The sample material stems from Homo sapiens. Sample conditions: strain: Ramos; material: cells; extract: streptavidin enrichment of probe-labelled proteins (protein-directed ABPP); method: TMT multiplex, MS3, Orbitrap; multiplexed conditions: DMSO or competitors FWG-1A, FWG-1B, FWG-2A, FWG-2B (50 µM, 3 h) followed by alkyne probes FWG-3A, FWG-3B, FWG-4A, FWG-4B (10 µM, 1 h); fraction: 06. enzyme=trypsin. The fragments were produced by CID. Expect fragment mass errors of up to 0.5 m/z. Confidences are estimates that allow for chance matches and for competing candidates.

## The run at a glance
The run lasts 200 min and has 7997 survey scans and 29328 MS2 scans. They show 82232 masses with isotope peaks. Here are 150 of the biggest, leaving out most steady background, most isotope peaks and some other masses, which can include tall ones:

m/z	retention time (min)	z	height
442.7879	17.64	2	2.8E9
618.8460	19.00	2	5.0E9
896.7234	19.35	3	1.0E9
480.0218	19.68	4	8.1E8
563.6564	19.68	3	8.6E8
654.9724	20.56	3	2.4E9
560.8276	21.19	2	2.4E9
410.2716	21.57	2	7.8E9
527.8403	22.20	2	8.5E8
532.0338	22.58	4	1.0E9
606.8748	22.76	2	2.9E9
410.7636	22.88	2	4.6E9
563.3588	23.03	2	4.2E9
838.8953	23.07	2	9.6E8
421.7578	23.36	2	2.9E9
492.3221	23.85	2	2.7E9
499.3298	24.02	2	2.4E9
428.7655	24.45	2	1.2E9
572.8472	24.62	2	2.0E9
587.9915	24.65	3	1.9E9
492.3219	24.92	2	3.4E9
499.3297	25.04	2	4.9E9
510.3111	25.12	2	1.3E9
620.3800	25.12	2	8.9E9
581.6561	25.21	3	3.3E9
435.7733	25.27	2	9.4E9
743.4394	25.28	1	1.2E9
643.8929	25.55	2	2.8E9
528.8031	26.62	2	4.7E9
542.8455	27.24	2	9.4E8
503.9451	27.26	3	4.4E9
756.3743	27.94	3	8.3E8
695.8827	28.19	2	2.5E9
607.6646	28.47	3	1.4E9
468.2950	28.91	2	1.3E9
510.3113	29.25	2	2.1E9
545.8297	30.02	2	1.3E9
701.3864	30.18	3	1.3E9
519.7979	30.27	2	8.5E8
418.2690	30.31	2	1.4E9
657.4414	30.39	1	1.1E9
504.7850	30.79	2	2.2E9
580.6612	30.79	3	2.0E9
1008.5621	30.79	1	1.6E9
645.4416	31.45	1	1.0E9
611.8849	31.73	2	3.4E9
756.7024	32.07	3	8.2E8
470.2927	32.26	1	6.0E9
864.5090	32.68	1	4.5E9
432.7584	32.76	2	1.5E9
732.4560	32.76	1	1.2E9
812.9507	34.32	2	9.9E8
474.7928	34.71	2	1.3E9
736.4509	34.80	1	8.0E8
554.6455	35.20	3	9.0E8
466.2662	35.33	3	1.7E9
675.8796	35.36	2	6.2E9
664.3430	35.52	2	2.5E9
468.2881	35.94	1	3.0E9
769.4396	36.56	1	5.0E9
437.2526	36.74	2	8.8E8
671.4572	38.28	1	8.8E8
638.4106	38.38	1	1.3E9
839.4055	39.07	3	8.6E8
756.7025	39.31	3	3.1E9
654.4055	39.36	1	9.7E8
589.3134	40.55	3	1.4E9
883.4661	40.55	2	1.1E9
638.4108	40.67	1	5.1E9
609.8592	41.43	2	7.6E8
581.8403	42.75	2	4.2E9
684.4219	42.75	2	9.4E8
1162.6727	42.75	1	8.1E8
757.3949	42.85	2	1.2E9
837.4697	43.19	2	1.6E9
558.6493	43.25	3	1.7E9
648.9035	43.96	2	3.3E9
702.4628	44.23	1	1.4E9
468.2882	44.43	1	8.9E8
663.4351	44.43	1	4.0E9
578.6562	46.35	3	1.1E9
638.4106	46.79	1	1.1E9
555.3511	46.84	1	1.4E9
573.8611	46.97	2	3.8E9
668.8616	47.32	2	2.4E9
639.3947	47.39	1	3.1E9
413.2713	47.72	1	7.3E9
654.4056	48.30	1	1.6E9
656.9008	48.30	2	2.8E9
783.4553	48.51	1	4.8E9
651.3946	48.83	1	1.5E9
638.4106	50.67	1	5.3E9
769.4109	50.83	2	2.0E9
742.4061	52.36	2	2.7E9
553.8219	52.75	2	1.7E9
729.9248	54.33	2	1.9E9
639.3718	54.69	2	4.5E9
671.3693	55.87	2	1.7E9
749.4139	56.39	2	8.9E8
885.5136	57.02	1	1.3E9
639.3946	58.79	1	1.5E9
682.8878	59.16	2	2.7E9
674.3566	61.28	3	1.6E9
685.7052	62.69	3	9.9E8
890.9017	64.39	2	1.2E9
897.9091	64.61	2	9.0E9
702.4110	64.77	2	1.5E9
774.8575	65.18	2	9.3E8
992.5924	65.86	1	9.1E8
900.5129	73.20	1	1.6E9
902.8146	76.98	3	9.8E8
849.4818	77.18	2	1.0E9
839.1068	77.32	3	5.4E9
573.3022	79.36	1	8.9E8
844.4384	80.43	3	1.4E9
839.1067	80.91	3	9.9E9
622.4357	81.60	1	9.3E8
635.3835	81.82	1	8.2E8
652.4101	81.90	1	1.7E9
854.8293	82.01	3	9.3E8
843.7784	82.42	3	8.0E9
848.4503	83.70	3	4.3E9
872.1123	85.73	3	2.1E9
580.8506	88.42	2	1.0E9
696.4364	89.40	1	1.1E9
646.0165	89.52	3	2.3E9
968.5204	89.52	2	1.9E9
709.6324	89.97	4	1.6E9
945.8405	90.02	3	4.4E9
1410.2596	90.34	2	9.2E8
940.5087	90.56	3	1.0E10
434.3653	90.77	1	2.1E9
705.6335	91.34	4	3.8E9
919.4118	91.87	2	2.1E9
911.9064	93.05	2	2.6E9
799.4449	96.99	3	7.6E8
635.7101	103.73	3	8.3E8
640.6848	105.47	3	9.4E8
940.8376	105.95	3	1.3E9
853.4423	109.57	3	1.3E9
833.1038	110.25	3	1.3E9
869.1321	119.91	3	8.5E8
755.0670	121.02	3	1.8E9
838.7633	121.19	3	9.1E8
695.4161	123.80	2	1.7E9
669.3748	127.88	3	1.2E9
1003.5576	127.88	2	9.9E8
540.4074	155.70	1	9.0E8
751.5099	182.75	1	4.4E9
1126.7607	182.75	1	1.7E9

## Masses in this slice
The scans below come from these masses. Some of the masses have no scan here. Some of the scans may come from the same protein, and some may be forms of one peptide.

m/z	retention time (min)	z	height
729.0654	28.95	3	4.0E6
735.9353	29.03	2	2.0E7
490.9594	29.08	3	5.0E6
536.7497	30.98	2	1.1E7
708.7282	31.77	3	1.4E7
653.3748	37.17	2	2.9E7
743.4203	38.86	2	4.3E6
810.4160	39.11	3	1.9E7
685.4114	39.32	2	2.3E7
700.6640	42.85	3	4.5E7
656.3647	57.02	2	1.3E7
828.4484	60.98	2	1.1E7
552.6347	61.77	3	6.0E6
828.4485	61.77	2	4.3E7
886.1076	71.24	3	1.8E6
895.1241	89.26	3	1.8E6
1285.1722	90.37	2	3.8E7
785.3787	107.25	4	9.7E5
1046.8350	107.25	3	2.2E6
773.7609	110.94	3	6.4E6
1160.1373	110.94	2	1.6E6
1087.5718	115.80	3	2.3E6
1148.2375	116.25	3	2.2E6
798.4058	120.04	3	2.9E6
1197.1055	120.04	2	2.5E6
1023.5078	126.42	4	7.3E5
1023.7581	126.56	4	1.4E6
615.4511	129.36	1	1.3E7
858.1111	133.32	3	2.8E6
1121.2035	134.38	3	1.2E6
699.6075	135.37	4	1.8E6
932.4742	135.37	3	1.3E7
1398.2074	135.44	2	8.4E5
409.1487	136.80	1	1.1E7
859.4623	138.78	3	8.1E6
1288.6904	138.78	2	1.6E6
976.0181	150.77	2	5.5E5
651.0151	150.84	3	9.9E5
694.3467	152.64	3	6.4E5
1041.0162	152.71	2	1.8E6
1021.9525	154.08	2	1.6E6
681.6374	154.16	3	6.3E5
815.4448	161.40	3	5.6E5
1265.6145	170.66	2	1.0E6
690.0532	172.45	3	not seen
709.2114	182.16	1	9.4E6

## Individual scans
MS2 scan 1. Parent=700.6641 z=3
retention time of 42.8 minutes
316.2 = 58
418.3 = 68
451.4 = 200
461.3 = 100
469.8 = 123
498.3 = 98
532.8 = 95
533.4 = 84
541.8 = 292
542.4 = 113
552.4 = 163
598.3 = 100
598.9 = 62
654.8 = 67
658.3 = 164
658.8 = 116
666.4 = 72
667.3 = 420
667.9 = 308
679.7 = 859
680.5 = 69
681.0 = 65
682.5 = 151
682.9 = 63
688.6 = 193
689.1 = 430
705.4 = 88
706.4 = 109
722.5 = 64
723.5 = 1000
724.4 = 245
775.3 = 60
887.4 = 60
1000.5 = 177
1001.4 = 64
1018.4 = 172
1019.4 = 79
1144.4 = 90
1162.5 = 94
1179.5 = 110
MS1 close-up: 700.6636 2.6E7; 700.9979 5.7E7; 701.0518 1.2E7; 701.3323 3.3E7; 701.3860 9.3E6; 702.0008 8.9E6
Labelled peaks: no assignments
Best hit: no reliable match

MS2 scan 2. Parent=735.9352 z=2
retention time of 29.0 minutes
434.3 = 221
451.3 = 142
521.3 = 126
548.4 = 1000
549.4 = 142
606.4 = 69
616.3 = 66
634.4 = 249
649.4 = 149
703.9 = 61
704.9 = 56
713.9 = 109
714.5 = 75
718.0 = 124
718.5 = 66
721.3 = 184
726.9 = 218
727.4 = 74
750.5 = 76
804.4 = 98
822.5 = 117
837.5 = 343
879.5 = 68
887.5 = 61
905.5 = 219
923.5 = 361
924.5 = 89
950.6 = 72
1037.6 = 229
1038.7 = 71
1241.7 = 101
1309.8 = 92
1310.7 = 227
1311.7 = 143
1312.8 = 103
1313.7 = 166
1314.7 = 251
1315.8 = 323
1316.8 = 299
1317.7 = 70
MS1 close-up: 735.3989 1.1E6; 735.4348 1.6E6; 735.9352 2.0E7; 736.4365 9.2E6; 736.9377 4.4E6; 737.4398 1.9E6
Labelled peaks: b1 = 434.3 | y1 = 451.3 | b2 = 521.3 | y2 = 548.4 | y2 isotope = 549.4 | a3 = 606.4 | b3-H2O = 616.3 | b3 = 634.4 | y3 = 649.4 | b4 = 721.3 | parent-H2O 2+ = 726.9 | y4 = 750.5 | b5-H2O = 804.4 | b5 = 822.5 | y5 = 837.5 | b6-H2O = 905.5 | b6 = 923.5 | b6 isotope = 924.5 | y6 = 950.6 | y7 = 1037.6 | y7 isotope = 1038.7
Best hit: (tmtpro)-ESISTTPK(tmtpro)
Reliability: confident, 99%
Other candidates: none close
Protein: Probable ATP-dependent RNA helicase DDX52 (DDX52, Q9Y2R4)

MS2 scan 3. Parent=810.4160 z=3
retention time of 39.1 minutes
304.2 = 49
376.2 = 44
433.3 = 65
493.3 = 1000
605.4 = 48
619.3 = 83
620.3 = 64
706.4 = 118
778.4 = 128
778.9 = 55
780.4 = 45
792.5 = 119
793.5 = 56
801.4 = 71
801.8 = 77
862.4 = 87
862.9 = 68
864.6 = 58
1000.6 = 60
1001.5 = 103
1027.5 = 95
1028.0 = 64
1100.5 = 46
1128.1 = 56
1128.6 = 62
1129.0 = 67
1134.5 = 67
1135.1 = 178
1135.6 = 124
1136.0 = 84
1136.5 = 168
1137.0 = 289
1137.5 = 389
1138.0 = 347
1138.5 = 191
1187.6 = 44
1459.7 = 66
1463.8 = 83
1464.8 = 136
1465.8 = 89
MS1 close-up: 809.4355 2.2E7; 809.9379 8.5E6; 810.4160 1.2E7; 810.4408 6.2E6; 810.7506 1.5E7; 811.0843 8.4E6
Labelled peaks: y2 2+ = 304.2 | b1 = 376.2 | b3 = 605.4 | b8 2+ = 619.3 | b4 = 706.4 | y12 2+ = 862.4 | y5 = 864.6 | y15 2+ = 1027.5 | b15 2+ = 1128.6
Best hit: (tmtpro)-ATQTPSC(cam)WAEEGAEK(tmtpro)R
Reliability: probable, 90%
Other candidates: none close
Protein: Glucocorticoid-induced transcript 1 protein (GLCCI1, Q86VQ1)

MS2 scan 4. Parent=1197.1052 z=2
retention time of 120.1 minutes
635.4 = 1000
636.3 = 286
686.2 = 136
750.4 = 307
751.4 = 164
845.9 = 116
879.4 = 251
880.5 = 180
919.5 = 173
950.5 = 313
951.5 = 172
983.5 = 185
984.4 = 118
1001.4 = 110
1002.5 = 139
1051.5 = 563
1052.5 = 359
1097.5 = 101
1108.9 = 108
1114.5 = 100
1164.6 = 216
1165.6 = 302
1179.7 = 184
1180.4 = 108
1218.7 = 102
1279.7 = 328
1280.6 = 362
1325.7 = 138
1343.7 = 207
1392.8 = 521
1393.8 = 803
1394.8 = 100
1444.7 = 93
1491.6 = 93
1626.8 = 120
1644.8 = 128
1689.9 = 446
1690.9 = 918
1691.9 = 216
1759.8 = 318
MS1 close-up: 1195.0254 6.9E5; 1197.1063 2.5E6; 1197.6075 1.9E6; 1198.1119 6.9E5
Labelled peaks: y3 = 635.4 | y3 isotope = 636.3 | b5-H2O = 686.2 | y4 = 750.4 | y4 isotope = 751.4 | y5 = 879.4 | y5 isotope = 880.5 | y6 = 950.5 | y6 isotope = 951.5 | b8-H2O = 983.5 | b8-H2O isotope = 984.4 | b8 = 1001.4 | y7 = 1051.5 | y7 isotope = 1052.5 | b9 = 1114.5 | y8 = 1164.6 | y9 = 1279.7 | y10 = 1392.8 | y13 = 1689.9
Best hit: YYTEFPTVLDITAEDPSK(tmtpro)
Reliability: confident, 99%
Other candidates: none close
Protein: Histone acetyltransferase type B catalytic subunit (HAT1, O14929)

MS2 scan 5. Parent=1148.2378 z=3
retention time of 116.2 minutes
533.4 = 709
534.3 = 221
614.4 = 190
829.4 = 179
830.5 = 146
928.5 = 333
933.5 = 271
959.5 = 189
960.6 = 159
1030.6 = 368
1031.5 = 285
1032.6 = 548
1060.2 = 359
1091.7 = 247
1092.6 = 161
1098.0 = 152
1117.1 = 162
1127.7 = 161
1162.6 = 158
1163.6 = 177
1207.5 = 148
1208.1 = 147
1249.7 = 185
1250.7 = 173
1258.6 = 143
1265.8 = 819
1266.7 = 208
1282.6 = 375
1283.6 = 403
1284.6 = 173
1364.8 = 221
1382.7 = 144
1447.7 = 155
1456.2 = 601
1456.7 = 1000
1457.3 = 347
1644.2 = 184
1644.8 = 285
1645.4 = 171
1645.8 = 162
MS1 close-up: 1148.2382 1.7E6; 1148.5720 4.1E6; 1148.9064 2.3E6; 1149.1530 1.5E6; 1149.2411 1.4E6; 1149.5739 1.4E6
Labelled peaks: b2 = 533.4 | b2 isotope = 534.3 | y2 = 614.4 | b5 = 829.4 | b6 = 928.5 | y5 = 959.5 | y6 = 1030.6 | y16-H2O 2+ = 1060.2 | b7 = 1091.7 | b7 isotope = 1092.6 | y17 2+ = 1098.0 | b8 = 1162.6 | b20 2+ = 1207.5 | b9 = 1249.7 | b9 isotope = 1250.7 | y20 2+ = 1258.6 | y8 = 1282.6
Best hit: (tmtpro)-LDPAQVYASGPNAWDTAVHDASEEYK(tmtpro)
Reliability: probable, 90%
Other candidates: none close
Protein: Transmembrane protein 222 (TMEM222, Q9H0R3)

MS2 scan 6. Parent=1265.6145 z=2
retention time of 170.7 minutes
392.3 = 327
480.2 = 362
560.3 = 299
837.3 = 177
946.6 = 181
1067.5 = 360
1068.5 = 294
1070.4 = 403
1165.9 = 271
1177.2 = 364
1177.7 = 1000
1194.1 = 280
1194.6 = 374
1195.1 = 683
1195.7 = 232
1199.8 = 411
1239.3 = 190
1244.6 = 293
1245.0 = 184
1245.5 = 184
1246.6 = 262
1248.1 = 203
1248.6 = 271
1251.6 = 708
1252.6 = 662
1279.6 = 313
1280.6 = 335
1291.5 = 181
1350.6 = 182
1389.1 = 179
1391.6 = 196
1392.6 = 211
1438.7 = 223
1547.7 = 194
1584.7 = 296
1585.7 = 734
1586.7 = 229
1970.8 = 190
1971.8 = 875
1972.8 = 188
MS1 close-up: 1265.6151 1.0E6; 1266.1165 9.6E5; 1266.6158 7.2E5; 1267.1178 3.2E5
Labelled peaks: b1 = 392.3 | y4 = 480.2 | b3 = 560.3 | y7 = 837.3 | b7 = 946.6 | y9 = 1067.5 | y9 isotope = 1068.5 | y20 2+ = 1070.4 | y11 = 1251.6 | y11 isotope = 1252.6 | b10 = 1279.6 | b11 = 1350.6 | b13-NH3 = 1547.7 | y14 = 1584.7 | y18 = 1970.8
Best hit: (tmtpro)-SPAPSSDFADAITELEDAFSR
Reliability: probable, 90%
Other candidates: none close
Protein: IQ motif and SEC7 domain-containing protein 1 (IQSEC1, Q6DN90)

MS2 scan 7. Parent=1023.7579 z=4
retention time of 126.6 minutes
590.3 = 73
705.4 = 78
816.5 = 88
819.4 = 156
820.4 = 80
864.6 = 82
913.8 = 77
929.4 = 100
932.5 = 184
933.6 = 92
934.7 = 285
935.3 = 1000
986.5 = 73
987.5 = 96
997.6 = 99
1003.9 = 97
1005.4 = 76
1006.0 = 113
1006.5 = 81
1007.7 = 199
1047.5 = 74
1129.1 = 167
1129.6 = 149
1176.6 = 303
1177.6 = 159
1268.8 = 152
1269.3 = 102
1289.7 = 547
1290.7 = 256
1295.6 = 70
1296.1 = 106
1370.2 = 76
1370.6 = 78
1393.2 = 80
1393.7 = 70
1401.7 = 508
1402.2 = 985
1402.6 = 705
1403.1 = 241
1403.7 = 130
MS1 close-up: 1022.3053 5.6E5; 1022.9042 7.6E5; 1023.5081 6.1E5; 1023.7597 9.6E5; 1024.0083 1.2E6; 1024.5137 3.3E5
Labelled peaks: b3 = 590.3 | b4 = 705.4 | y7 = 816.5 | b5 = 819.4 | b5 isotope = 820.4 | y8 = 929.4 | b6 = 932.5 | b6 isotope = 933.6 | y9 = 986.5 | y18-H2O 2+ = 1007.7 | b7 = 1047.5 | b8 = 1176.6 | b8 isotope = 1177.6 | b32 3+ = 1268.8 | b9 = 1289.7 | b9 isotope = 1290.7 | y23 2+ = 1296.1 | y25 2+ = 1402.2
Best hit: (tmtpro)-GIDDNLDEIPDGEM(ox)PQVDHLVFVVHGIGPVC(cam)DLR at M+1
Reliability: probable, 90%
Other candidates: none close
Protein: SEC23-interacting protein (SEC23IP, Q9Y6Y8)

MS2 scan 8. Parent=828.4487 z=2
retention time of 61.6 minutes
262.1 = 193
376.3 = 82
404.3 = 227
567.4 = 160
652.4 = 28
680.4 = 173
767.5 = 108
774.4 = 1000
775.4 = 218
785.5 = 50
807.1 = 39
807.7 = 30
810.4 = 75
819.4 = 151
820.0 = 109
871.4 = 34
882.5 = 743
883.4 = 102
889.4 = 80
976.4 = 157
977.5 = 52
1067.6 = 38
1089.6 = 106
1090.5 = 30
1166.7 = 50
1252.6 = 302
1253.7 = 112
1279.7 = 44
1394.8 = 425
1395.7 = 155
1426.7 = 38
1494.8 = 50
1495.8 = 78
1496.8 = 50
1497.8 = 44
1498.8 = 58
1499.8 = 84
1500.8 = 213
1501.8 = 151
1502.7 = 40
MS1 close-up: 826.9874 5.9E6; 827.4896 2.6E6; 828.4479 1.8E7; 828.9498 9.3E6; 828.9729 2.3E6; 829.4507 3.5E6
Labelled peaks: y2 = 262.1 | a1 = 376.3 | b1 = 404.3 | b2 = 567.4 | a3 = 652.4 | b3 = 680.4 | b4 = 767.5 | y7 = 774.4 | y7 isotope = 775.4 | parent-H2O 2+ = 819.4 | y8-H2O = 871.4 | b5 = 882.5 | b5 isotope = 883.4 | y8 = 889.4 | y9 = 976.4 | y9 isotope = 977.5 | b7 = 1067.6 | y10 = 1089.6 | y10 isotope = 1090.5 | b8 = 1166.7 | y11 = 1252.6 | y11 isotope = 1253.7 | b9 = 1279.7 | b10 = 1394.8 | b10 isotope = 1395.7
Best hit: (tmtpro)-VYISN(deam)GQVLDSR
Reliability: confident, 98%
Other candidates: none close
Protein: Selenoprotein K (SELENOK, Q9Y6D0)

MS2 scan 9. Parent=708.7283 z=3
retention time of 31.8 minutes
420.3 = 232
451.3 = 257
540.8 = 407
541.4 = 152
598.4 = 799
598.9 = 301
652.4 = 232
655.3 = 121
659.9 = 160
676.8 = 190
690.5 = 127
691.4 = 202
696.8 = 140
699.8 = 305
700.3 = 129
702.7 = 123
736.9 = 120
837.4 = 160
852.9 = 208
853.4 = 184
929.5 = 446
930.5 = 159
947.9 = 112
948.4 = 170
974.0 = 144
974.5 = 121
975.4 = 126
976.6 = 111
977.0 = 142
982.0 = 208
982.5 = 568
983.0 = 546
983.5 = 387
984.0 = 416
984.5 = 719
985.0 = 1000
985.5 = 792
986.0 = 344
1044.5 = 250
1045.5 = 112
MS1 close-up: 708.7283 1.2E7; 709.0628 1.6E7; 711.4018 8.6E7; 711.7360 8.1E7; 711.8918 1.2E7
Labelled peaks: b1 = 420.3 | y1 = 451.3 | b4 2+ = 540.8 | b5 2+ = 598.4 | y3 = 652.4 | b6 2+ = 655.3 | parent-H2O 3+ = 702.7 | b7 2+ = 736.9 | b9 2+ = 837.4 | y9 2+ = 852.9 | y5 = 929.5 | y5 isotope = 930.5 | y6 = 1044.5 | y6 isotope = 1045.5
Best hit: (tmtpro)-DIK(tmtpro)DDNYSNK(tmtpro)
Reliability: confident, 99%
Other candidates: none close
Protein: Mitochondrial ribonuclease P catalytic subunit (PRORP, O15091)

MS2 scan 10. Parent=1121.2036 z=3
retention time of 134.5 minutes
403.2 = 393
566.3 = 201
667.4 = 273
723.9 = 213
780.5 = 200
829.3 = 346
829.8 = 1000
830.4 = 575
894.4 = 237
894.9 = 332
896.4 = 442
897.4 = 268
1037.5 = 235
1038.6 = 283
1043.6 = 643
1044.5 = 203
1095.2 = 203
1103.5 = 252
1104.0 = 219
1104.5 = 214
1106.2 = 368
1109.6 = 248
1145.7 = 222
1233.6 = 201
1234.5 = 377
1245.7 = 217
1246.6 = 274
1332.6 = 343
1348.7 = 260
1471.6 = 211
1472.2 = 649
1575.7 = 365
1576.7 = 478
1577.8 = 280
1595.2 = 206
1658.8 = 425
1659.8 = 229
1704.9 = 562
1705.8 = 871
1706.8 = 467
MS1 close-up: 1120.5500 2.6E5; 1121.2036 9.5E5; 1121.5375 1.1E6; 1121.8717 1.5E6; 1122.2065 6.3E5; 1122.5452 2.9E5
Labelled peaks: y3 = 403.2 | y4 = 566.3 | y5 = 667.4 | y6 = 780.5 | y14 2+ = 829.8 | y15 2+ = 894.4 | b5 = 896.4 | b5 isotope = 897.4 | y8 = 1037.5 | b6 = 1043.6 | b6 isotope = 1044.5 | y19 2+ = 1109.6 | y10 = 1233.6 | b8 = 1245.7 | b9 = 1332.6 | y11 = 1348.7 | b23-H2O 2+ or b23-NH3 2+ = 1471.6 | b11 = 1575.7 | b12 = 1704.9
Best hit: (tmtpro)-SYNNIFTTSNEEPDPDPVQELTYDLR
Reliability: confident, 99%
Other candidates: none close
Protein: WD repeat-containing protein 11 (WDR11, Q9BZH6)

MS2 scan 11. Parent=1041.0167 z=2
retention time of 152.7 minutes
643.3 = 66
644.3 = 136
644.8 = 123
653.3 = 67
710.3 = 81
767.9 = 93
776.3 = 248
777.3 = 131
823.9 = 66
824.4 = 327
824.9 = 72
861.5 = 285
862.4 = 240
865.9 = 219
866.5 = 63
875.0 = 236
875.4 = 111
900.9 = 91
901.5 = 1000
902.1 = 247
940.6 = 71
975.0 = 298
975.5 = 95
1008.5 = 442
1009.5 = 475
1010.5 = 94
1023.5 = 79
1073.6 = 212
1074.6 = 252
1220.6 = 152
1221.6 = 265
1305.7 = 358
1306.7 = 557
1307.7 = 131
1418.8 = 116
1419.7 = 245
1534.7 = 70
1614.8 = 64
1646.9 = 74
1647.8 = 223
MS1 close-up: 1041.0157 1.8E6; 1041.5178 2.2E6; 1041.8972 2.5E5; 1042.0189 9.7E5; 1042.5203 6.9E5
Labelled peaks: y7 = 776.3 | y7 isotope = 777.3 | b4 = 861.5 | y8 = 875.4 | b5 = 1008.5 | y10 = 1073.6 | y11 = 1220.6 | b8 = 1305.7 | b9 = 1418.8 | b11 = 1646.9
Best hit: (tmtpro)-YYTEFPTVLDITAED
Reliability: probable, 90%
Other candidates: none close
Protein: Histone acetyltransferase type B catalytic subunit (HAT1, O14929)

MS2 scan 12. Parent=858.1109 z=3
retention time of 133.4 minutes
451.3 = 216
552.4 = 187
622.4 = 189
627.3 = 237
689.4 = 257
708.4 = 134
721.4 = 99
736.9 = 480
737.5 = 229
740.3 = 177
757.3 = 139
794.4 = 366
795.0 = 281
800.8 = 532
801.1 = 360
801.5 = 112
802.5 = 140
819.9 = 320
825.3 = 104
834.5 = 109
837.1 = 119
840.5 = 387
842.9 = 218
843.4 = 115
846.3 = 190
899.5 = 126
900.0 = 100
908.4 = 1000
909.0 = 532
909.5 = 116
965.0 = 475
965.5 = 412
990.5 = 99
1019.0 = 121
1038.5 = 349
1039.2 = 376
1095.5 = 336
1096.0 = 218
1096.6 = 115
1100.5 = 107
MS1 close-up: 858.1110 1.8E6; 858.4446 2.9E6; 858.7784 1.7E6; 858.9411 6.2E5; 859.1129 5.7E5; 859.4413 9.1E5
Labelled peaks: y1 = 451.3 | y2 = 552.4 | y8 2+ = 622.4 | b6-NH3 = 627.3 | y3 = 689.4 | y10 2+ = 708.4 | y11 2+ = 736.9 | b7-NH3 = 740.3 | b7 = 757.3 | y12 2+ = 794.4 | y19 3+ = 800.8 | y4 = 802.5 | y20 3+ = 819.9 | y14 2+ = 908.4 | y15 2+ = 965.0 | y16 2+ = 1038.5 | y17 2+ = 1095.5 | b10 = 1100.5
Best hit: DGPLNM(ox)ILDDGGDLTNLIHTK(tmtpro)
Reliability: confident, 99%
Other candidates: none close
Protein: Adenosylhomocysteinase (AHCY, P23526)

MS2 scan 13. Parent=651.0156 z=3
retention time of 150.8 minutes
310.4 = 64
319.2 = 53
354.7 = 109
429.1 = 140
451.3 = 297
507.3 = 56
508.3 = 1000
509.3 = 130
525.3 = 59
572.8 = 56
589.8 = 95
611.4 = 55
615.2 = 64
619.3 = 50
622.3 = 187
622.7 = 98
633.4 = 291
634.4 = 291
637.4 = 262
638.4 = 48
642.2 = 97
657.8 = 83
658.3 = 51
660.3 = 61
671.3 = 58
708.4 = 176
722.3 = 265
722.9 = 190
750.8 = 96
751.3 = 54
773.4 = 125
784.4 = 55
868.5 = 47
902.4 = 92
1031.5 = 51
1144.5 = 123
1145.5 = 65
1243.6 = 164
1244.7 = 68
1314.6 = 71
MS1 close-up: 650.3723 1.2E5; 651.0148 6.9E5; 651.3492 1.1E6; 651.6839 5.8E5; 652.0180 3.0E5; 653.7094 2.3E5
Labelled peaks: y3 2+ = 319.2 | y4 2+ = 354.7 | y1 = 451.3 | b9-H2O 2+ = 507.3 | y2 = 508.3 | y2 isotope = 509.3 | y7 2+ = 525.3 | b10 2+ = 572.8 | y8 2+ = 589.8 | y3-H2O = 619.3 | b11 2+ = 622.3 | y3 = 637.4 | y3 isotope = 638.4 | b6-H2O = 642.2 | b12 2+ = 657.8 | b6 = 660.3 | y4 = 708.4 | b13 2+ = 722.3 | b14 2+ = 750.8 | b7 = 773.4 | y13 2+ = 868.5 | b8 = 902.4 | b9 = 1031.5 | b10 = 1144.5 | b10 isotope = 1145.5 | b11 = 1243.6 | b11 isotope = 1244.7 | b12 = 1314.6
Best hit: SEWGSLLEELVAEGK(tmtpro)
Reliability: confident, 99%
Other candidates: none close
Protein: ATP-dependent 6-phosphofructokinase, liver type (PFKL, P17858)

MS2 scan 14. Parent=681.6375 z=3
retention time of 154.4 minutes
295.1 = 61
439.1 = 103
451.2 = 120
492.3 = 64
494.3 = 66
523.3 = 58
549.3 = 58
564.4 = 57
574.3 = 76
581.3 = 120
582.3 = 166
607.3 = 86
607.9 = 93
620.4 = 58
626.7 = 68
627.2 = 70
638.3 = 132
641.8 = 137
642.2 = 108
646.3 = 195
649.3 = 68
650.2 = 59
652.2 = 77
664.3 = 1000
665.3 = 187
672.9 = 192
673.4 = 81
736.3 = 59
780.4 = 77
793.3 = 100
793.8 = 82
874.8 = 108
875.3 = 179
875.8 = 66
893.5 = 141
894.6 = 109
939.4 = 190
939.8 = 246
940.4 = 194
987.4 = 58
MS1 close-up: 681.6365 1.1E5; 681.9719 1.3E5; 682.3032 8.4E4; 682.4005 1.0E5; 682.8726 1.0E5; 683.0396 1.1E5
Labelled peaks: y2 = 295.1 | b2 = 523.3 | b4 = 780.4 | b11 2+ = 793.3 | b12 2+ = 874.8 | b5 = 893.5 | b13 2+ = 939.8
Best hit: (tmtpro)-FAWAIDM(ox)ADEDYEF
Reliability: probable, 90%
Other candidates: none close
Protein: DNA topoisomerase 1 (TOP1, P11387)

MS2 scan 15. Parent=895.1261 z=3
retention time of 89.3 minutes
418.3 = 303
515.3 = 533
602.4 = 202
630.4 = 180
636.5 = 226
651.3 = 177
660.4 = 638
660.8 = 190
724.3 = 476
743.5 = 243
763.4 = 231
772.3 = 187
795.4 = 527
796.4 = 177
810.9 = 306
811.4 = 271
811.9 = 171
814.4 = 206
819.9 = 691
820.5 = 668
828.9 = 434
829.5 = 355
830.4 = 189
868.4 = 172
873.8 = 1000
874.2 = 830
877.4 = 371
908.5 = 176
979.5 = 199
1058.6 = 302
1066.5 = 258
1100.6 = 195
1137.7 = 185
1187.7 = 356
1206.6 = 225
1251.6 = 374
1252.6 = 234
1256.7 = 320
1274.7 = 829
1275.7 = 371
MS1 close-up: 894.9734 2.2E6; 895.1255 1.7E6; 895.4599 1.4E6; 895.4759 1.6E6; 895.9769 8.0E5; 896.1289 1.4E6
Labelled peaks: b1 = 418.3 | b2 = 515.3 | a3 = 602.4 | b3 = 630.4 | y6 = 724.3 | b4 = 743.5 | y7 = 795.4 | y7 isotope = 796.4 | y8 = 908.5 | y9 = 979.5 | b7 = 1058.6 | y10 = 1066.5 | b20 2+ = 1206.6 | y12 = 1251.6 | y12 isotope = 1252.6
Best hit: (tmtpro)-LPDLSLDNM(ox)IGQSAIAGEEHPR
Reliability: confident, 99%
Other candidates: none close
Protein: WD repeat-containing protein 11 (WDR11, Q9BZH6)

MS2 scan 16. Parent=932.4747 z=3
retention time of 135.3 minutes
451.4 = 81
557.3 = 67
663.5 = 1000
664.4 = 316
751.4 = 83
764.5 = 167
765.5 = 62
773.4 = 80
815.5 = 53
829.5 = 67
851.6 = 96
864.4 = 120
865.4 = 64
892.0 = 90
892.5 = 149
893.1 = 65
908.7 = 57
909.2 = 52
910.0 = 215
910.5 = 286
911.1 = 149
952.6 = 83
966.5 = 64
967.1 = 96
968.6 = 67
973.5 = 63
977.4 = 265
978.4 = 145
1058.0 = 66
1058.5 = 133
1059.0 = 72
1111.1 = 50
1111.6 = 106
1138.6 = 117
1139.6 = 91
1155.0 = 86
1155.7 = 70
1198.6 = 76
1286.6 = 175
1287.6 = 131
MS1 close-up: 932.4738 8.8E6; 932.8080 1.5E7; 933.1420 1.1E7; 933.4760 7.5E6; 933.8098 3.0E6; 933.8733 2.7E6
Labelled peaks: y1 = 451.4 | b6-H2O = 557.3 | y3 = 663.5 | y3 isotope = 664.4 | y4 = 764.5 | y4 isotope = 765.5 | y5 = 851.6 | b8 = 864.4 | b8 isotope = 865.4 | y14 2+ = 910.0 | y6 = 952.6 | y15 2+ = 966.5 | b9 = 977.4 | b9 isotope = 978.4 | b20-H2O 2+ = 1058.0 | y17 2+ = 1111.6 | y18 2+ = 1155.0 | b12 = 1286.6 | b12 isotope = 1287.6
Best hit: (ac)-AISSSSC(cam)ELPLVAVC(cam)QVTSTPDK(tmtpro)
Reliability: confident, 99%
Other candidates: none close
Protein: Deaminated glutathione amidase (NIT1, Q86X76)

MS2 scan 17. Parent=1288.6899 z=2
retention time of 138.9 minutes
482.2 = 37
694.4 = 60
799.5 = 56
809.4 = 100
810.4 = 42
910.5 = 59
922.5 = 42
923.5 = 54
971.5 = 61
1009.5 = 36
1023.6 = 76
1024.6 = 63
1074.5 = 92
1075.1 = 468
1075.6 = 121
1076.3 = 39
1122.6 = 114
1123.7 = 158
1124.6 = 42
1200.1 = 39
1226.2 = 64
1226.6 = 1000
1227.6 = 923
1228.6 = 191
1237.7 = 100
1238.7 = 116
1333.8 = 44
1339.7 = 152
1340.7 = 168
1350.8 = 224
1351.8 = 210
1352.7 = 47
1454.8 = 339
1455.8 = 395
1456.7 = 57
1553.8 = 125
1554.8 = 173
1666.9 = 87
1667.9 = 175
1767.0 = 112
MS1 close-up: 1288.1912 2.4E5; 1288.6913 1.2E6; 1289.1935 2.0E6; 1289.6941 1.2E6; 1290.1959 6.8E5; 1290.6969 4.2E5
Labelled peaks: b7-H2O = 694.4 | y4 = 799.5 | b9 = 910.5 | y6 = 971.5 | b10 = 1023.6 | b10 isotope = 1024.6 | y18 2+ = 1075.1 | b11 = 1122.6 | y9 = 1226.6 | y9 isotope = 1227.6 | b12 = 1237.7 | b13-NH3 = 1333.8 | y10 = 1339.7 | b13 = 1350.8 | b13 isotope = 1351.8 | y11 = 1454.8 | y12 = 1553.8 | y13 = 1666.9
Best hit: SDLIPEGVVLVDIPGTGDFNSK(tmtpro)
Reliability: probable, 90%
Other candidates: none close
Protein: Nuclear GTPase SLIP-GC (NUGGC, Q68CJ6)

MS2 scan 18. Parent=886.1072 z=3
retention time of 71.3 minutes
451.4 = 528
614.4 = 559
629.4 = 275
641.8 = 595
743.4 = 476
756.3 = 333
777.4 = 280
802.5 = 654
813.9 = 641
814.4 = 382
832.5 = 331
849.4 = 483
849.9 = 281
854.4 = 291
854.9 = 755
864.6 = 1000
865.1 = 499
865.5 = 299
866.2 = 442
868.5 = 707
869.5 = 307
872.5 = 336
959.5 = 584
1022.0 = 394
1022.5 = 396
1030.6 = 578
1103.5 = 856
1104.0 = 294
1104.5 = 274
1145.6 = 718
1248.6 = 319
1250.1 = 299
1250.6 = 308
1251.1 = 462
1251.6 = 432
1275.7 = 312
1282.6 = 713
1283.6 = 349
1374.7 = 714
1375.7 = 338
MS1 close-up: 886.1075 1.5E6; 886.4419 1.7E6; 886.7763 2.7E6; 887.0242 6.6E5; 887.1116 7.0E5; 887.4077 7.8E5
Against scan 5, this peptide measures about 786.39 Da lighter. Shared peaks include scan 5's y2, y5, y6 and y8. Shifted by that mass, divided by the ion's charge: scan 5's b20 2+ to 813.9 (b13 2+ here).
Labelled peaks: y1 = 451.4 | y2 = 614.4 | b10-H2O 2+ = 629.4 | y8 2+ = 641.8 | y3 = 743.4 | b12 2+ = 756.3 | y11 2+ = 777.4 | b6 = 802.5 | b13 2+ = 813.9 | b14 2+ = 849.4 | y4-H2O = 854.4 | y4 = 872.5 | y5 = 959.5 | b17 2+ = 1022.5 | y6 = 1030.6 | b18 2+ = 1104.0 | y7 = 1145.6 | b10 = 1275.7 | y8 = 1282.6 | y8 isotope = 1283.6 | b11 = 1374.7 | b11 isotope = 1375.7
Best hit: (tmtpro)-ASGPNAWDTAVHDASEEYK(tmtpro)
Reliability: confident, 99%
Other candidates: none close
Protein: Transmembrane protein 222 (TMEM222, Q9H0R3)

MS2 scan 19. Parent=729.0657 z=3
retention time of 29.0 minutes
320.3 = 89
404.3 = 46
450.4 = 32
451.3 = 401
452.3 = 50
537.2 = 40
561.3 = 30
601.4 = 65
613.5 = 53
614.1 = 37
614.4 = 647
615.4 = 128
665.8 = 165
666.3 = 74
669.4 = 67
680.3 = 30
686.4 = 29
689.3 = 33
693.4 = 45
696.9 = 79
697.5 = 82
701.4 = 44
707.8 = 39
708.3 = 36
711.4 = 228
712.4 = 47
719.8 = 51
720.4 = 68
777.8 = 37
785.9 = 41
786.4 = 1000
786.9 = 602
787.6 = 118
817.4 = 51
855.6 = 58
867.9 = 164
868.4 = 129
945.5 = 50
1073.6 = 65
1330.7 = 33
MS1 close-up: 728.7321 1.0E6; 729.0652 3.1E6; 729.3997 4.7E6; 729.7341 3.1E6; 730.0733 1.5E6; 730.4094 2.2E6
Labelled peaks: y1 = 451.3 | y1 isotope = 452.3 | b6 2+ = 537.2 | b2 = 561.3 | b7 2+ = 601.4 | y2 = 614.4 | y2 isotope = 615.4 | b8 2+ = 665.8 | b3 = 689.3 | b10 2+ = 786.4 | b4 = 817.4 | y4 = 855.6 | b11 2+ or y11-H2O 2+ = 867.9 | b5 = 945.5 | b6 = 1073.6 | b8 = 1330.7
Best hit: (tmtpro)-QQQQQQQEQLYK(tmtpro)
Reliability: confident, 99%
Other candidates: none close
Protein: Protein PRRC2B (PRRC2B, Q5JSZ5)

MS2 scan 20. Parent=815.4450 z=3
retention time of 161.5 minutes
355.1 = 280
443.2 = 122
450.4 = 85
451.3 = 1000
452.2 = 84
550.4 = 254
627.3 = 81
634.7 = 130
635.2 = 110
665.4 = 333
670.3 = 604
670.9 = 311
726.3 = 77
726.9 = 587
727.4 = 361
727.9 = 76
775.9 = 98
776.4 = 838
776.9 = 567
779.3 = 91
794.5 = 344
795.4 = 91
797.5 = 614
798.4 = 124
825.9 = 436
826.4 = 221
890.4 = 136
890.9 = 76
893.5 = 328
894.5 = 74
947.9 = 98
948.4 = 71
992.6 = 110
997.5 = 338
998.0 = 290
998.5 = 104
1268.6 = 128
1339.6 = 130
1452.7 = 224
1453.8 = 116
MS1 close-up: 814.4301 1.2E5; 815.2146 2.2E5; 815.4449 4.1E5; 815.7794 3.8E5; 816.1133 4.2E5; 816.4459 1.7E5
Labelled peaks: y1 = 451.3 | y1 isotope = 452.2 | y2 = 550.4 | b8 2+ = 634.7 | y3 = 665.4 | b9 2+ = 670.3 | b10 2+ = 726.9 | b11 2+ = 776.4 | y4 = 794.5 | y4 isotope = 795.4 | b12 2+ = 825.9 | b13 2+ = 890.4 | y5 = 893.5 | y5 isotope = 894.5 | b14 2+ = 947.9 | y6 = 992.6 | b15 2+ = 997.5 | b8 = 1268.6 | b9 = 1339.6 | b10 = 1452.7 | b10 isotope = 1453.8
Best hit: (tmtpro)-LEGEFC(cam)DIAIVVEDVK(tmtpro)
Reliability: confident, 99%
Other candidates: none close
Protein: Zinc finger and BTB domain-containing protein 14 (ZBTB14, O43829)

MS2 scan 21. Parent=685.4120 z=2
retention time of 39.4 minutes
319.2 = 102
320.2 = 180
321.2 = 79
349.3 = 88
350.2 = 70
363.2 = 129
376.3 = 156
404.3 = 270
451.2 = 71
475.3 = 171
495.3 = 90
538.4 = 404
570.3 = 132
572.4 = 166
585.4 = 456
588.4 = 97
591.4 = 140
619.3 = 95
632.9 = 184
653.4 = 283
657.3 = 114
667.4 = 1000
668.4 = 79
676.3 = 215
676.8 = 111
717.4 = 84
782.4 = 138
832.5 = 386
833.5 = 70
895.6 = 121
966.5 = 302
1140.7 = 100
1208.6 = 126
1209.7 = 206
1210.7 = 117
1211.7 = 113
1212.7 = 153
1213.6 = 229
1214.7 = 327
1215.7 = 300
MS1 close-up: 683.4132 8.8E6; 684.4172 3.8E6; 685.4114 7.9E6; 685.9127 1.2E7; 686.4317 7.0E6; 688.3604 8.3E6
Labelled peaks: a1 = 376.3 | b1 = 404.3 | b2 = 475.3 | y2 = 538.4 | b3-H2O = 570.3 | b3 = 588.4 | b6 2+ = 632.9 | y3 = 653.4 | parent-H2O 2+ = 676.3 | b4 = 717.4 | y4 = 782.4 | b5 = 832.5 | b5 isotope = 833.5 | y5 = 895.6 | y6 = 966.5
Best hit: (tmtpro)-VALEDK(tmtpro)S
Reliability: confident, 99%
Other candidates: none close
Protein: Probable ATP-dependent RNA helicase DDX52 (DDX52, Q9Y2R4)

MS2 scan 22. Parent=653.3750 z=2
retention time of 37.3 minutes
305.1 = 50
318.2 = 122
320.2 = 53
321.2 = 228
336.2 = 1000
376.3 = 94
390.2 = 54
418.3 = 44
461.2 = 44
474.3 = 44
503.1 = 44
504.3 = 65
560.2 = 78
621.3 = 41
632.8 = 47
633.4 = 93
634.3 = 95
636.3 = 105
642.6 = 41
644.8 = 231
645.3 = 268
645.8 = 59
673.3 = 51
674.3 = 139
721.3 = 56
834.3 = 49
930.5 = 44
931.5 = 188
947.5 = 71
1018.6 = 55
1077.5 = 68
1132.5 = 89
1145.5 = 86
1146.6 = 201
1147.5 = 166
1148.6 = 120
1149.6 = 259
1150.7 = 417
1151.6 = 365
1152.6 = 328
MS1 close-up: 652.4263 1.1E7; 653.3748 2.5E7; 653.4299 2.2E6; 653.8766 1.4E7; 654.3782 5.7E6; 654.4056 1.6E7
Labelled peaks: b1 = 376.3 | b3 = 504.3 | b4 = 633.4 | parent-NH3 2+ = 645.3 | y6 = 673.3 | y9 = 930.5
Best hit: (tmtpro)-AGAESILANR
Reliability: unlikely, 35%
Other candidates: none close
Protein: Proto-oncogene vav (VAV1, P15498), if the peptide is right

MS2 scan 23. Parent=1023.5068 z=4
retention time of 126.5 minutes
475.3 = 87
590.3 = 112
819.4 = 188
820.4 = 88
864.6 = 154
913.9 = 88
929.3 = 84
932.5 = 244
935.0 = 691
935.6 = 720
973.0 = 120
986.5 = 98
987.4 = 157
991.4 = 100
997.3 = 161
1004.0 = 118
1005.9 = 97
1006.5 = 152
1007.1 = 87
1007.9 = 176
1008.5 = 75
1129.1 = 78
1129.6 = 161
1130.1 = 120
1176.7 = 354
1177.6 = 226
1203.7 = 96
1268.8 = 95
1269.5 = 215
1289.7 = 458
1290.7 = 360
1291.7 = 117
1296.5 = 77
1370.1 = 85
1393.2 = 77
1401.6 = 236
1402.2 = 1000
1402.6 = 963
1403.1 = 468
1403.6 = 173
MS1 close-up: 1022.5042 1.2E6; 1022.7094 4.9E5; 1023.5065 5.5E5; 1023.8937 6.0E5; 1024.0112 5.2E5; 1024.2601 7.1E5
Labelled peaks: b2 = 475.3 | b3 = 590.3 | b5 = 819.4 | b5 isotope = 820.4 | b6 = 932.5 | y25 3+ = 935.0 | y9 = 986.5 | y20 2+ or y30 3+ = 1129.6 | b8 = 1176.7 | b8 isotope = 1177.6 | b32 3+ = 1268.8 | b9 = 1289.7 | b9 isotope = 1290.7 | y25 2+ = 1402.2
Best hit: (tmtpro)-GIDDNLDEIPDGEM(ox)PQVDHLVFVVHGIGPVC(cam)DLR
Reliability: probable, 90%
Other candidates: none close
Protein: SEC23-interacting protein (SEC23IP, Q9Y6Y8)

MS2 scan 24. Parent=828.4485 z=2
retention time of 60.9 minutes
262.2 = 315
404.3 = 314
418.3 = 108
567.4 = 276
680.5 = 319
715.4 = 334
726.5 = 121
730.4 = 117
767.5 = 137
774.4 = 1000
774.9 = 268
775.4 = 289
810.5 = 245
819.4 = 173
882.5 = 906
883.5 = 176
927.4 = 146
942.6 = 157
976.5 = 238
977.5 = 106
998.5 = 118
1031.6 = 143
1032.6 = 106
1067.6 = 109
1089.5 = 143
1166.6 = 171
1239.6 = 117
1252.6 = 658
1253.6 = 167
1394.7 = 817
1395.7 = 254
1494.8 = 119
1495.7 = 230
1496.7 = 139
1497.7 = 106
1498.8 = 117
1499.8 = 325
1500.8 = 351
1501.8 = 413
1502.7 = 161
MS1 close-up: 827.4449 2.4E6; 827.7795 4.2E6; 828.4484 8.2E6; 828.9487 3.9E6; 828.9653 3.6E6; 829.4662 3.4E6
The same precursor as scan 8. Recurring here: scan 8's b7, b8, b10, y2, y7, y9, y10 and y11.
Labelled peaks: y2 = 262.2 | b1 = 404.3 | b2 = 567.4 | b3 = 680.5 | b4 = 767.5 | y7 = 774.4 | parent-H2O 2+ = 819.4 | b5 = 882.5 | b5 isotope = 883.5 | y9 = 976.5 | y9 isotope = 977.5 | b7 = 1067.6 | y10 = 1089.5 | b8 = 1166.6 | y11 = 1252.6 | y11 isotope = 1253.6 | b10 = 1394.7 | b10 isotope = 1395.7
Best hit: (tmtpro)-VYISN(deam)GQVLDSR
Reliability: confident, 99%
Other candidates: none close
Protein: Selenoprotein K (SELENOK, Q9Y6D0)

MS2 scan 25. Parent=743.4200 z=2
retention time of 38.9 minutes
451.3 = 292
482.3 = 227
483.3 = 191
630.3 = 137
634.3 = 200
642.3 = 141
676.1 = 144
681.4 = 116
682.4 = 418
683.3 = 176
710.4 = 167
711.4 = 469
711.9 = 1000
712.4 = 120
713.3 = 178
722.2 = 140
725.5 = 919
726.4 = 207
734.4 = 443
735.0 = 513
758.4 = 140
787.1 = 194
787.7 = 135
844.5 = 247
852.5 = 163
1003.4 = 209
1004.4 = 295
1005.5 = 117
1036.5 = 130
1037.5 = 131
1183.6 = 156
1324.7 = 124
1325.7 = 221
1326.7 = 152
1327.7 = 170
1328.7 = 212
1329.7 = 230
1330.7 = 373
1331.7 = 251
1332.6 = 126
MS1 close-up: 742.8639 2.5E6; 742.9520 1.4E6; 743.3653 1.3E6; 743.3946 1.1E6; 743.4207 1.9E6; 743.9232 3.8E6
Labelled peaks: b3 = 634.3 | y5 = 642.3 | b4-H2O = 713.3 | parent-H2O 2+ = 734.4 | b5 = 844.5 | y7 = 852.5 | b7-H2O = 1036.5 | b7-NH3 = 1037.5 | b8 = 1183.6
Best hit: (tmtpro)-TNNPLPLEQR
Reliability: possible, 50%
Other candidates: none close
Protein: Exportin-7 (XPO7, Q9UIA9), if the peptide is right

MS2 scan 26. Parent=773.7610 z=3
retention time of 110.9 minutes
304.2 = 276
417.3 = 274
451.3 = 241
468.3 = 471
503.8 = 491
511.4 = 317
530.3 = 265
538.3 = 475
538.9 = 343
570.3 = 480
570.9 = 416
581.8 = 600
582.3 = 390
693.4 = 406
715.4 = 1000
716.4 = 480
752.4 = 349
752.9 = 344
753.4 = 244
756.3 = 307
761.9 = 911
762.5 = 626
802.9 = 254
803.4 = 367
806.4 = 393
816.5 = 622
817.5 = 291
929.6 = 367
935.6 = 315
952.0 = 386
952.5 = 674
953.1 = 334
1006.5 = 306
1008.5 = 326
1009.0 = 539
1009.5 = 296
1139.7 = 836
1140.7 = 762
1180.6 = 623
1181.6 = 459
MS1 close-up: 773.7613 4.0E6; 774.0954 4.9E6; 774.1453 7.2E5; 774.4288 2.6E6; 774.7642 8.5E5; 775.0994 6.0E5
Labelled peaks: y2 = 304.2 | y3 = 417.3 | y4 = 530.3 | y10 2+ = 570.3 | b9-H2O 2+ = 581.8 | b4 = 693.4 | y6 = 715.4 | y6 isotope = 716.4 | b12 2+ = 752.4 | b13 2+ = 803.4 | b5 = 806.4 | y7 = 816.5 | y7 isotope = 817.5 | y8 = 929.6 | b6 = 935.6 | b16 2+ = 952.5 | b7 = 1006.5 | b17 2+ = 1009.0 | y10 = 1139.7 | y10 isotope = 1140.7 | b9 = 1180.6 | b9 isotope = 1181.6
Best hit: (tmtpro)-ETSALEASSPLLTGQILER
Reliability: confident, 99%
Other candidates: none close
Protein: Conserved oligomeric Golgi complex subunit 2 (COG2, Q14746)

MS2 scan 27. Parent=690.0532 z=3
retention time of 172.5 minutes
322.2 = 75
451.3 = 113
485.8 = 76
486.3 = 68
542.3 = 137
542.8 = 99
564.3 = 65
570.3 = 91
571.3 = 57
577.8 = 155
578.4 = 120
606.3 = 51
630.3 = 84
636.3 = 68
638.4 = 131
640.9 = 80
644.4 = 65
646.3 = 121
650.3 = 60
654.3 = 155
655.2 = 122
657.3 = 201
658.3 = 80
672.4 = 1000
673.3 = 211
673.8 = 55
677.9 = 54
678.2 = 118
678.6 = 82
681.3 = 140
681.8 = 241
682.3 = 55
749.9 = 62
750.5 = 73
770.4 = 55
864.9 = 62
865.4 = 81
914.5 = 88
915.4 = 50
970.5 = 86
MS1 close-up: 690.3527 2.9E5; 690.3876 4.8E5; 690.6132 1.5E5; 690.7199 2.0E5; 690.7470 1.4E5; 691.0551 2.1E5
Labelled peaks: y2 = 322.2 | y3-H2O = 451.3 | b6 2+ = 542.3 | y4 = 570.3 | b7 2+ = 577.8 | b8 2+ = 606.3 | b9-H2O 2+ = 640.9 | b3 = 644.4 | y5 = 657.3 | y5 isotope = 658.3 | b11 2+ = 749.9 | y6 = 770.4 | y8 = 914.5 | y8 isotope = 915.4 | b5 = 970.5
Best hit: (tmtpro)-ILLYYIAGSLSTM(ox)FR
Reliability: probable, 90%
Other candidates: none close
Protein: Histone acetyltransferase type B catalytic subunit (HAT1, O14929)

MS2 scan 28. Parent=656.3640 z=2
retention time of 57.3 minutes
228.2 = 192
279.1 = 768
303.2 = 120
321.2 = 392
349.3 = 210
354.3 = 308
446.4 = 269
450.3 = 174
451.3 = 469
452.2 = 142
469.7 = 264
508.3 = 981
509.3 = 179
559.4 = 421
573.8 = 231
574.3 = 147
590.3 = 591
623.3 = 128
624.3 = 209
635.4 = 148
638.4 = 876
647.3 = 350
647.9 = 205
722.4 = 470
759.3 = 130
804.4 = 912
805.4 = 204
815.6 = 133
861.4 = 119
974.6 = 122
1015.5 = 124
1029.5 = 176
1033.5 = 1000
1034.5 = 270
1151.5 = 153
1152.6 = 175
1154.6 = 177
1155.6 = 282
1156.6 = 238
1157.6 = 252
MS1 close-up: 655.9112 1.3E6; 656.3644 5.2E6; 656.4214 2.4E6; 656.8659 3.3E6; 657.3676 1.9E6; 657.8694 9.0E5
Labelled peaks: y5-H2O 2+ = 303.2 | y3 = 451.3 | y3 isotope = 452.2 | y4 = 508.3 | y4 isotope = 509.3 | b3 = 590.3 | y5 = 623.3 | parent-H2O 2+ = 647.3 | y6 = 722.4 | b5 = 804.4 | b5 isotope = 805.4 | b6 = 861.4 | b7 = 974.6
Best hit: (tmtpro)-GLDVDGIYR
Reliability: confident, 99%
Other candidates: none close
Protein: Rho GTPase-activating protein 9 (ARHGAP9, Q9BRR9) (or a close relative)

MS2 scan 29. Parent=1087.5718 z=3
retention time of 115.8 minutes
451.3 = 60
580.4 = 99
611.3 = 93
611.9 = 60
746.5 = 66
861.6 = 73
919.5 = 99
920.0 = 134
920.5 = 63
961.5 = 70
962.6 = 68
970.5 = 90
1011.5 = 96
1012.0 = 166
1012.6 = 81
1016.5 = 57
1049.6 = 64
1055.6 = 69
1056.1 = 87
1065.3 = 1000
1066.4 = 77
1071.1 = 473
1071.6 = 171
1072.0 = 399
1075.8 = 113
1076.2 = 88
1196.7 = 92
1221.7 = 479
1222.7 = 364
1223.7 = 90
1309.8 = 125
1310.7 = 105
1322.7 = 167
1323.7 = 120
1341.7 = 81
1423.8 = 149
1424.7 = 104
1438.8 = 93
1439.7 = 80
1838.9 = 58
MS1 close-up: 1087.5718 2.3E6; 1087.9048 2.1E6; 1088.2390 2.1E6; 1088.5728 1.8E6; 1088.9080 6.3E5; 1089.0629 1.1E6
Labelled peaks: y1 = 451.3 | y2 = 580.4 | y8 2+ = 611.3 | b4 = 746.5 | b5 = 861.6 | b14 2+ or y5-NH3 = 919.5 | b15 2+ = 970.5 | b16-H2O 2+ = 1011.5 | b7 = 1049.6 | b8 = 1196.7 | y8 = 1221.7 | y8 isotope = 1222.7 | b9 = 1309.8 | b9 isotope = 1310.7 | y9 = 1322.7 | y9 isotope = 1323.7 | b22 2+ = 1341.7 | y10 = 1423.8 | y10 isotope = 1424.7 | b10 = 1438.8 | b10 isotope = 1439.7
Best hit: (tmtpro)-LQSLDTSFLEQGDVTTPTSEQVEK(tmtpro)
Reliability: confident, 99%
Other candidates: none close
Protein: Mevalonate kinase (MVK, Q03426)

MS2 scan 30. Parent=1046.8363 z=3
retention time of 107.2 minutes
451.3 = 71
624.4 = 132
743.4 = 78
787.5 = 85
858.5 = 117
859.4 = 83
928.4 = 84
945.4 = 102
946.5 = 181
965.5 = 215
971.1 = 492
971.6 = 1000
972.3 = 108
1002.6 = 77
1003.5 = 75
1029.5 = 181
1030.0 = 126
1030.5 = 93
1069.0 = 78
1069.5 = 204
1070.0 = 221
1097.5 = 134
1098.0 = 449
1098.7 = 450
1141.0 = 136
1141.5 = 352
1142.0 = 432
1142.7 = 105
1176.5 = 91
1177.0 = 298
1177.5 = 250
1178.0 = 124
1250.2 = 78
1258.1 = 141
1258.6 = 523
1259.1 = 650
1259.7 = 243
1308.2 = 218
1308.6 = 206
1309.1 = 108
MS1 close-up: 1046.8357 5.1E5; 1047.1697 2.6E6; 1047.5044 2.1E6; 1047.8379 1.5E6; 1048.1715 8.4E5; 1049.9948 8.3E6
Relative to scan 5, this peptide measures about 304.20 Da lighter. The peaks in common include scan 5's y20 2+. Moved by the same mass: scan 5's b6 to 624.4, b7 to 787.5, b8 to 858.5, b9 to 945.4.
Labelled peaks: y1 = 451.3 | b6 = 624.4 | y3 = 743.4 | b7 = 787.5 | b8 = 858.5 | b8 isotope = 859.4 | b9 = 945.4 | y24 3+ = 971.1 | b10 = 1002.6 | y16 2+ = 1069.5 | y17 2+ = 1097.5 | y18 2+ = 1141.5 | y19 2+ = 1177.0 | y20 2+ = 1258.6
Best hit: LDPAQVYASGPNAWDTAVHDASEEYK(tmtpro)
Reliability: probable, 90%
Other candidates: none close
Protein: Transmembrane protein 222 (TMEM222, Q9H0R3)

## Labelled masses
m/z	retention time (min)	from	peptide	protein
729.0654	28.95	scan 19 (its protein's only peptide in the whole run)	(tmtpro)-QQQQQQQEQLYK(tmtpro)	PRRC2B (rests on one peptide)
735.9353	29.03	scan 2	(tmtpro)-ESISTTPK(tmtpro)	DDX52
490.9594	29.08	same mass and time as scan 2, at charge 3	(tmtpro)-ESISTTPK(tmtpro)	DDX52
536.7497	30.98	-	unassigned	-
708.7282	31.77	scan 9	(tmtpro)-DIK(tmtpro)DDNYSNK(tmtpro)	PRORP
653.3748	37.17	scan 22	(tmtpro)-AGAESILANR (only a guess)	VAV1, if the peptide is right
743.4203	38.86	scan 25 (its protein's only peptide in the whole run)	(tmtpro)-TNNPLPLEQR (only a guess)	XPO7, if the peptide is right (rests on one peptide)
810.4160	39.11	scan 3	(tmtpro)-ATQTPSC(cam)WAEEGAEK(tmtpro)R	GLCCI1
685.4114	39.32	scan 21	(tmtpro)-VALEDK(tmtpro)S	DDX52
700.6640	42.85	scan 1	unassigned	-
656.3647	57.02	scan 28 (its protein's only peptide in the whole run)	(tmtpro)-GLDVDGIYR	ARHGAP9 (or a close relative) (rests on one peptide)
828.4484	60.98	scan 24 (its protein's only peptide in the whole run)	(tmtpro)-VYISN(deam)GQVLDSR	SELENOK (rests on one peptide)
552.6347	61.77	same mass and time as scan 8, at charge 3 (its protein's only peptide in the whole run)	(tmtpro)-VYISN(deam)GQVLDSR	SELENOK (rests on one peptide)
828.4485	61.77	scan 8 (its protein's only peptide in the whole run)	(tmtpro)-VYISN(deam)GQVLDSR	SELENOK (rests on one peptide)
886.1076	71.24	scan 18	(tmtpro)-ASGPNAWDTAVHDASEEYK(tmtpro)	TMEM222
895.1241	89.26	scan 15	(tmtpro)-LPDLSLDNM(ox)IGQSAIAGEEHPR	WDR11
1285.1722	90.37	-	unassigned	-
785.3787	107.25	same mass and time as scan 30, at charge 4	LDPAQVYASGPNAWDTAVHDASEEYK(tmtpro)	TMEM222
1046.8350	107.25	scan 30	LDPAQVYASGPNAWDTAVHDASEEYK(tmtpro)	TMEM222
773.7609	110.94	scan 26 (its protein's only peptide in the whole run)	(tmtpro)-ETSALEASSPLLTGQILER	COG2 (rests on one peptide)
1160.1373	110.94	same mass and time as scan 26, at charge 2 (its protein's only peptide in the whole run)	(tmtpro)-ETSALEASSPLLTGQILER	COG2 (rests on one peptide)
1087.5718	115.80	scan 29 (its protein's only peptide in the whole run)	(tmtpro)-LQSLDTSFLEQGDVTTPTSEQVEK(tmtpro)	MVK (rests on one peptide)
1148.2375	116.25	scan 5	(tmtpro)-LDPAQVYASGPNAWDTAVHDASEEYK(tmtpro)	TMEM222
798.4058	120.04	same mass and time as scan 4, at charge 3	YYTEFPTVLDITAEDPSK(tmtpro)	HAT1
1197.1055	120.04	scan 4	YYTEFPTVLDITAEDPSK(tmtpro)	HAT1
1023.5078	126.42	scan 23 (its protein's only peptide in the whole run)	(tmtpro)-GIDDNLDEIPDGEM(ox)PQVDHLVFVVHGIGPVC(cam)DLR	SEC23IP (rests on one peptide)
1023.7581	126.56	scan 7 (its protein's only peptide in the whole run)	(tmtpro)-GIDDNLDEIPDGEM(ox)PQVDHLVFVVHGIGPVC(cam)DLR at M+1	SEC23IP (rests on one peptide)
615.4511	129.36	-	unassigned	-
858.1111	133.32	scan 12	DGPLNM(ox)ILDDGGDLTNLIHTK(tmtpro)	AHCY
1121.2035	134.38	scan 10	(tmtpro)-SYNNIFTTSNEEPDPDPVQELTYDLR	WDR11
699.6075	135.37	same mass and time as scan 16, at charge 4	(ac)-AISSSSC(cam)ELPLVAVC(cam)QVTSTPDK(tmtpro)	NIT1
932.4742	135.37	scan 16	(ac)-AISSSSC(cam)ELPLVAVC(cam)QVTSTPDK(tmtpro)	NIT1
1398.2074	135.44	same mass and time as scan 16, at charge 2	(ac)-AISSSSC(cam)ELPLVAVC(cam)QVTSTPDK(tmtpro)	NIT1
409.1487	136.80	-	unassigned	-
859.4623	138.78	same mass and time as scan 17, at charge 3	SDLIPEGVVLVDIPGTGDFNSK(tmtpro)	NUGGC
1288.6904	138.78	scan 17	SDLIPEGVVLVDIPGTGDFNSK(tmtpro)	NUGGC
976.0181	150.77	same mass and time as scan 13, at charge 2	SEWGSLLEELVAEGK(tmtpro)	PFKL
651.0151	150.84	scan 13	SEWGSLLEELVAEGK(tmtpro)	PFKL
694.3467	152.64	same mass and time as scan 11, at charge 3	(tmtpro)-YYTEFPTVLDITAED	HAT1
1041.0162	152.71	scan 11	(tmtpro)-YYTEFPTVLDITAED	HAT1
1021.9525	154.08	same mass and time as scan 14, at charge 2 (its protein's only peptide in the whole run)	(tmtpro)-FAWAIDM(ox)ADEDYEF	TOP1 (rests on one peptide)
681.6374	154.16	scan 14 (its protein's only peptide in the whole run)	(tmtpro)-FAWAIDM(ox)ADEDYEF	TOP1 (rests on one peptide)
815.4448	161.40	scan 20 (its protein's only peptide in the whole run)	(tmtpro)-LEGEFC(cam)DIAIVVEDVK(tmtpro)	ZBTB14 (rests on one peptide)
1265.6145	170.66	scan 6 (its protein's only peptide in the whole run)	(tmtpro)-SPAPSSDFADAITELEDAFSR	IQSEC1 (rests on one peptide)
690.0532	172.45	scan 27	(tmtpro)-ILLYYIAGSLSTM(ox)FR	HAT1
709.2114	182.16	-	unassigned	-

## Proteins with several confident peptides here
- Scans 2 and 21: 2 peptides of Probable ATP-dependent RNA helicase DDX52 (DDX52, Q9Y2R4). These scans cover residues 564-571 and 593-599 of its 599 residues.
- Scans 4, 11 and 27: 3 peptides of Histone acetyltransferase type B catalytic subunit (HAT1, O14929). These scans cover residues 74-88 and 263-280 of its 419 residues.
- Scans 5, 18 and 30: 2 peptides of Transmembrane protein 222 (TMEM222, Q9H0R3). These scans cover residues 108-133 of its 208 residues.
- Scans 10 and 15: 2 peptides of WD repeat-containing protein 11 (WDR11, Q9BZH6). These scans cover residues 319-344 and 422-443 of its 1224 residues.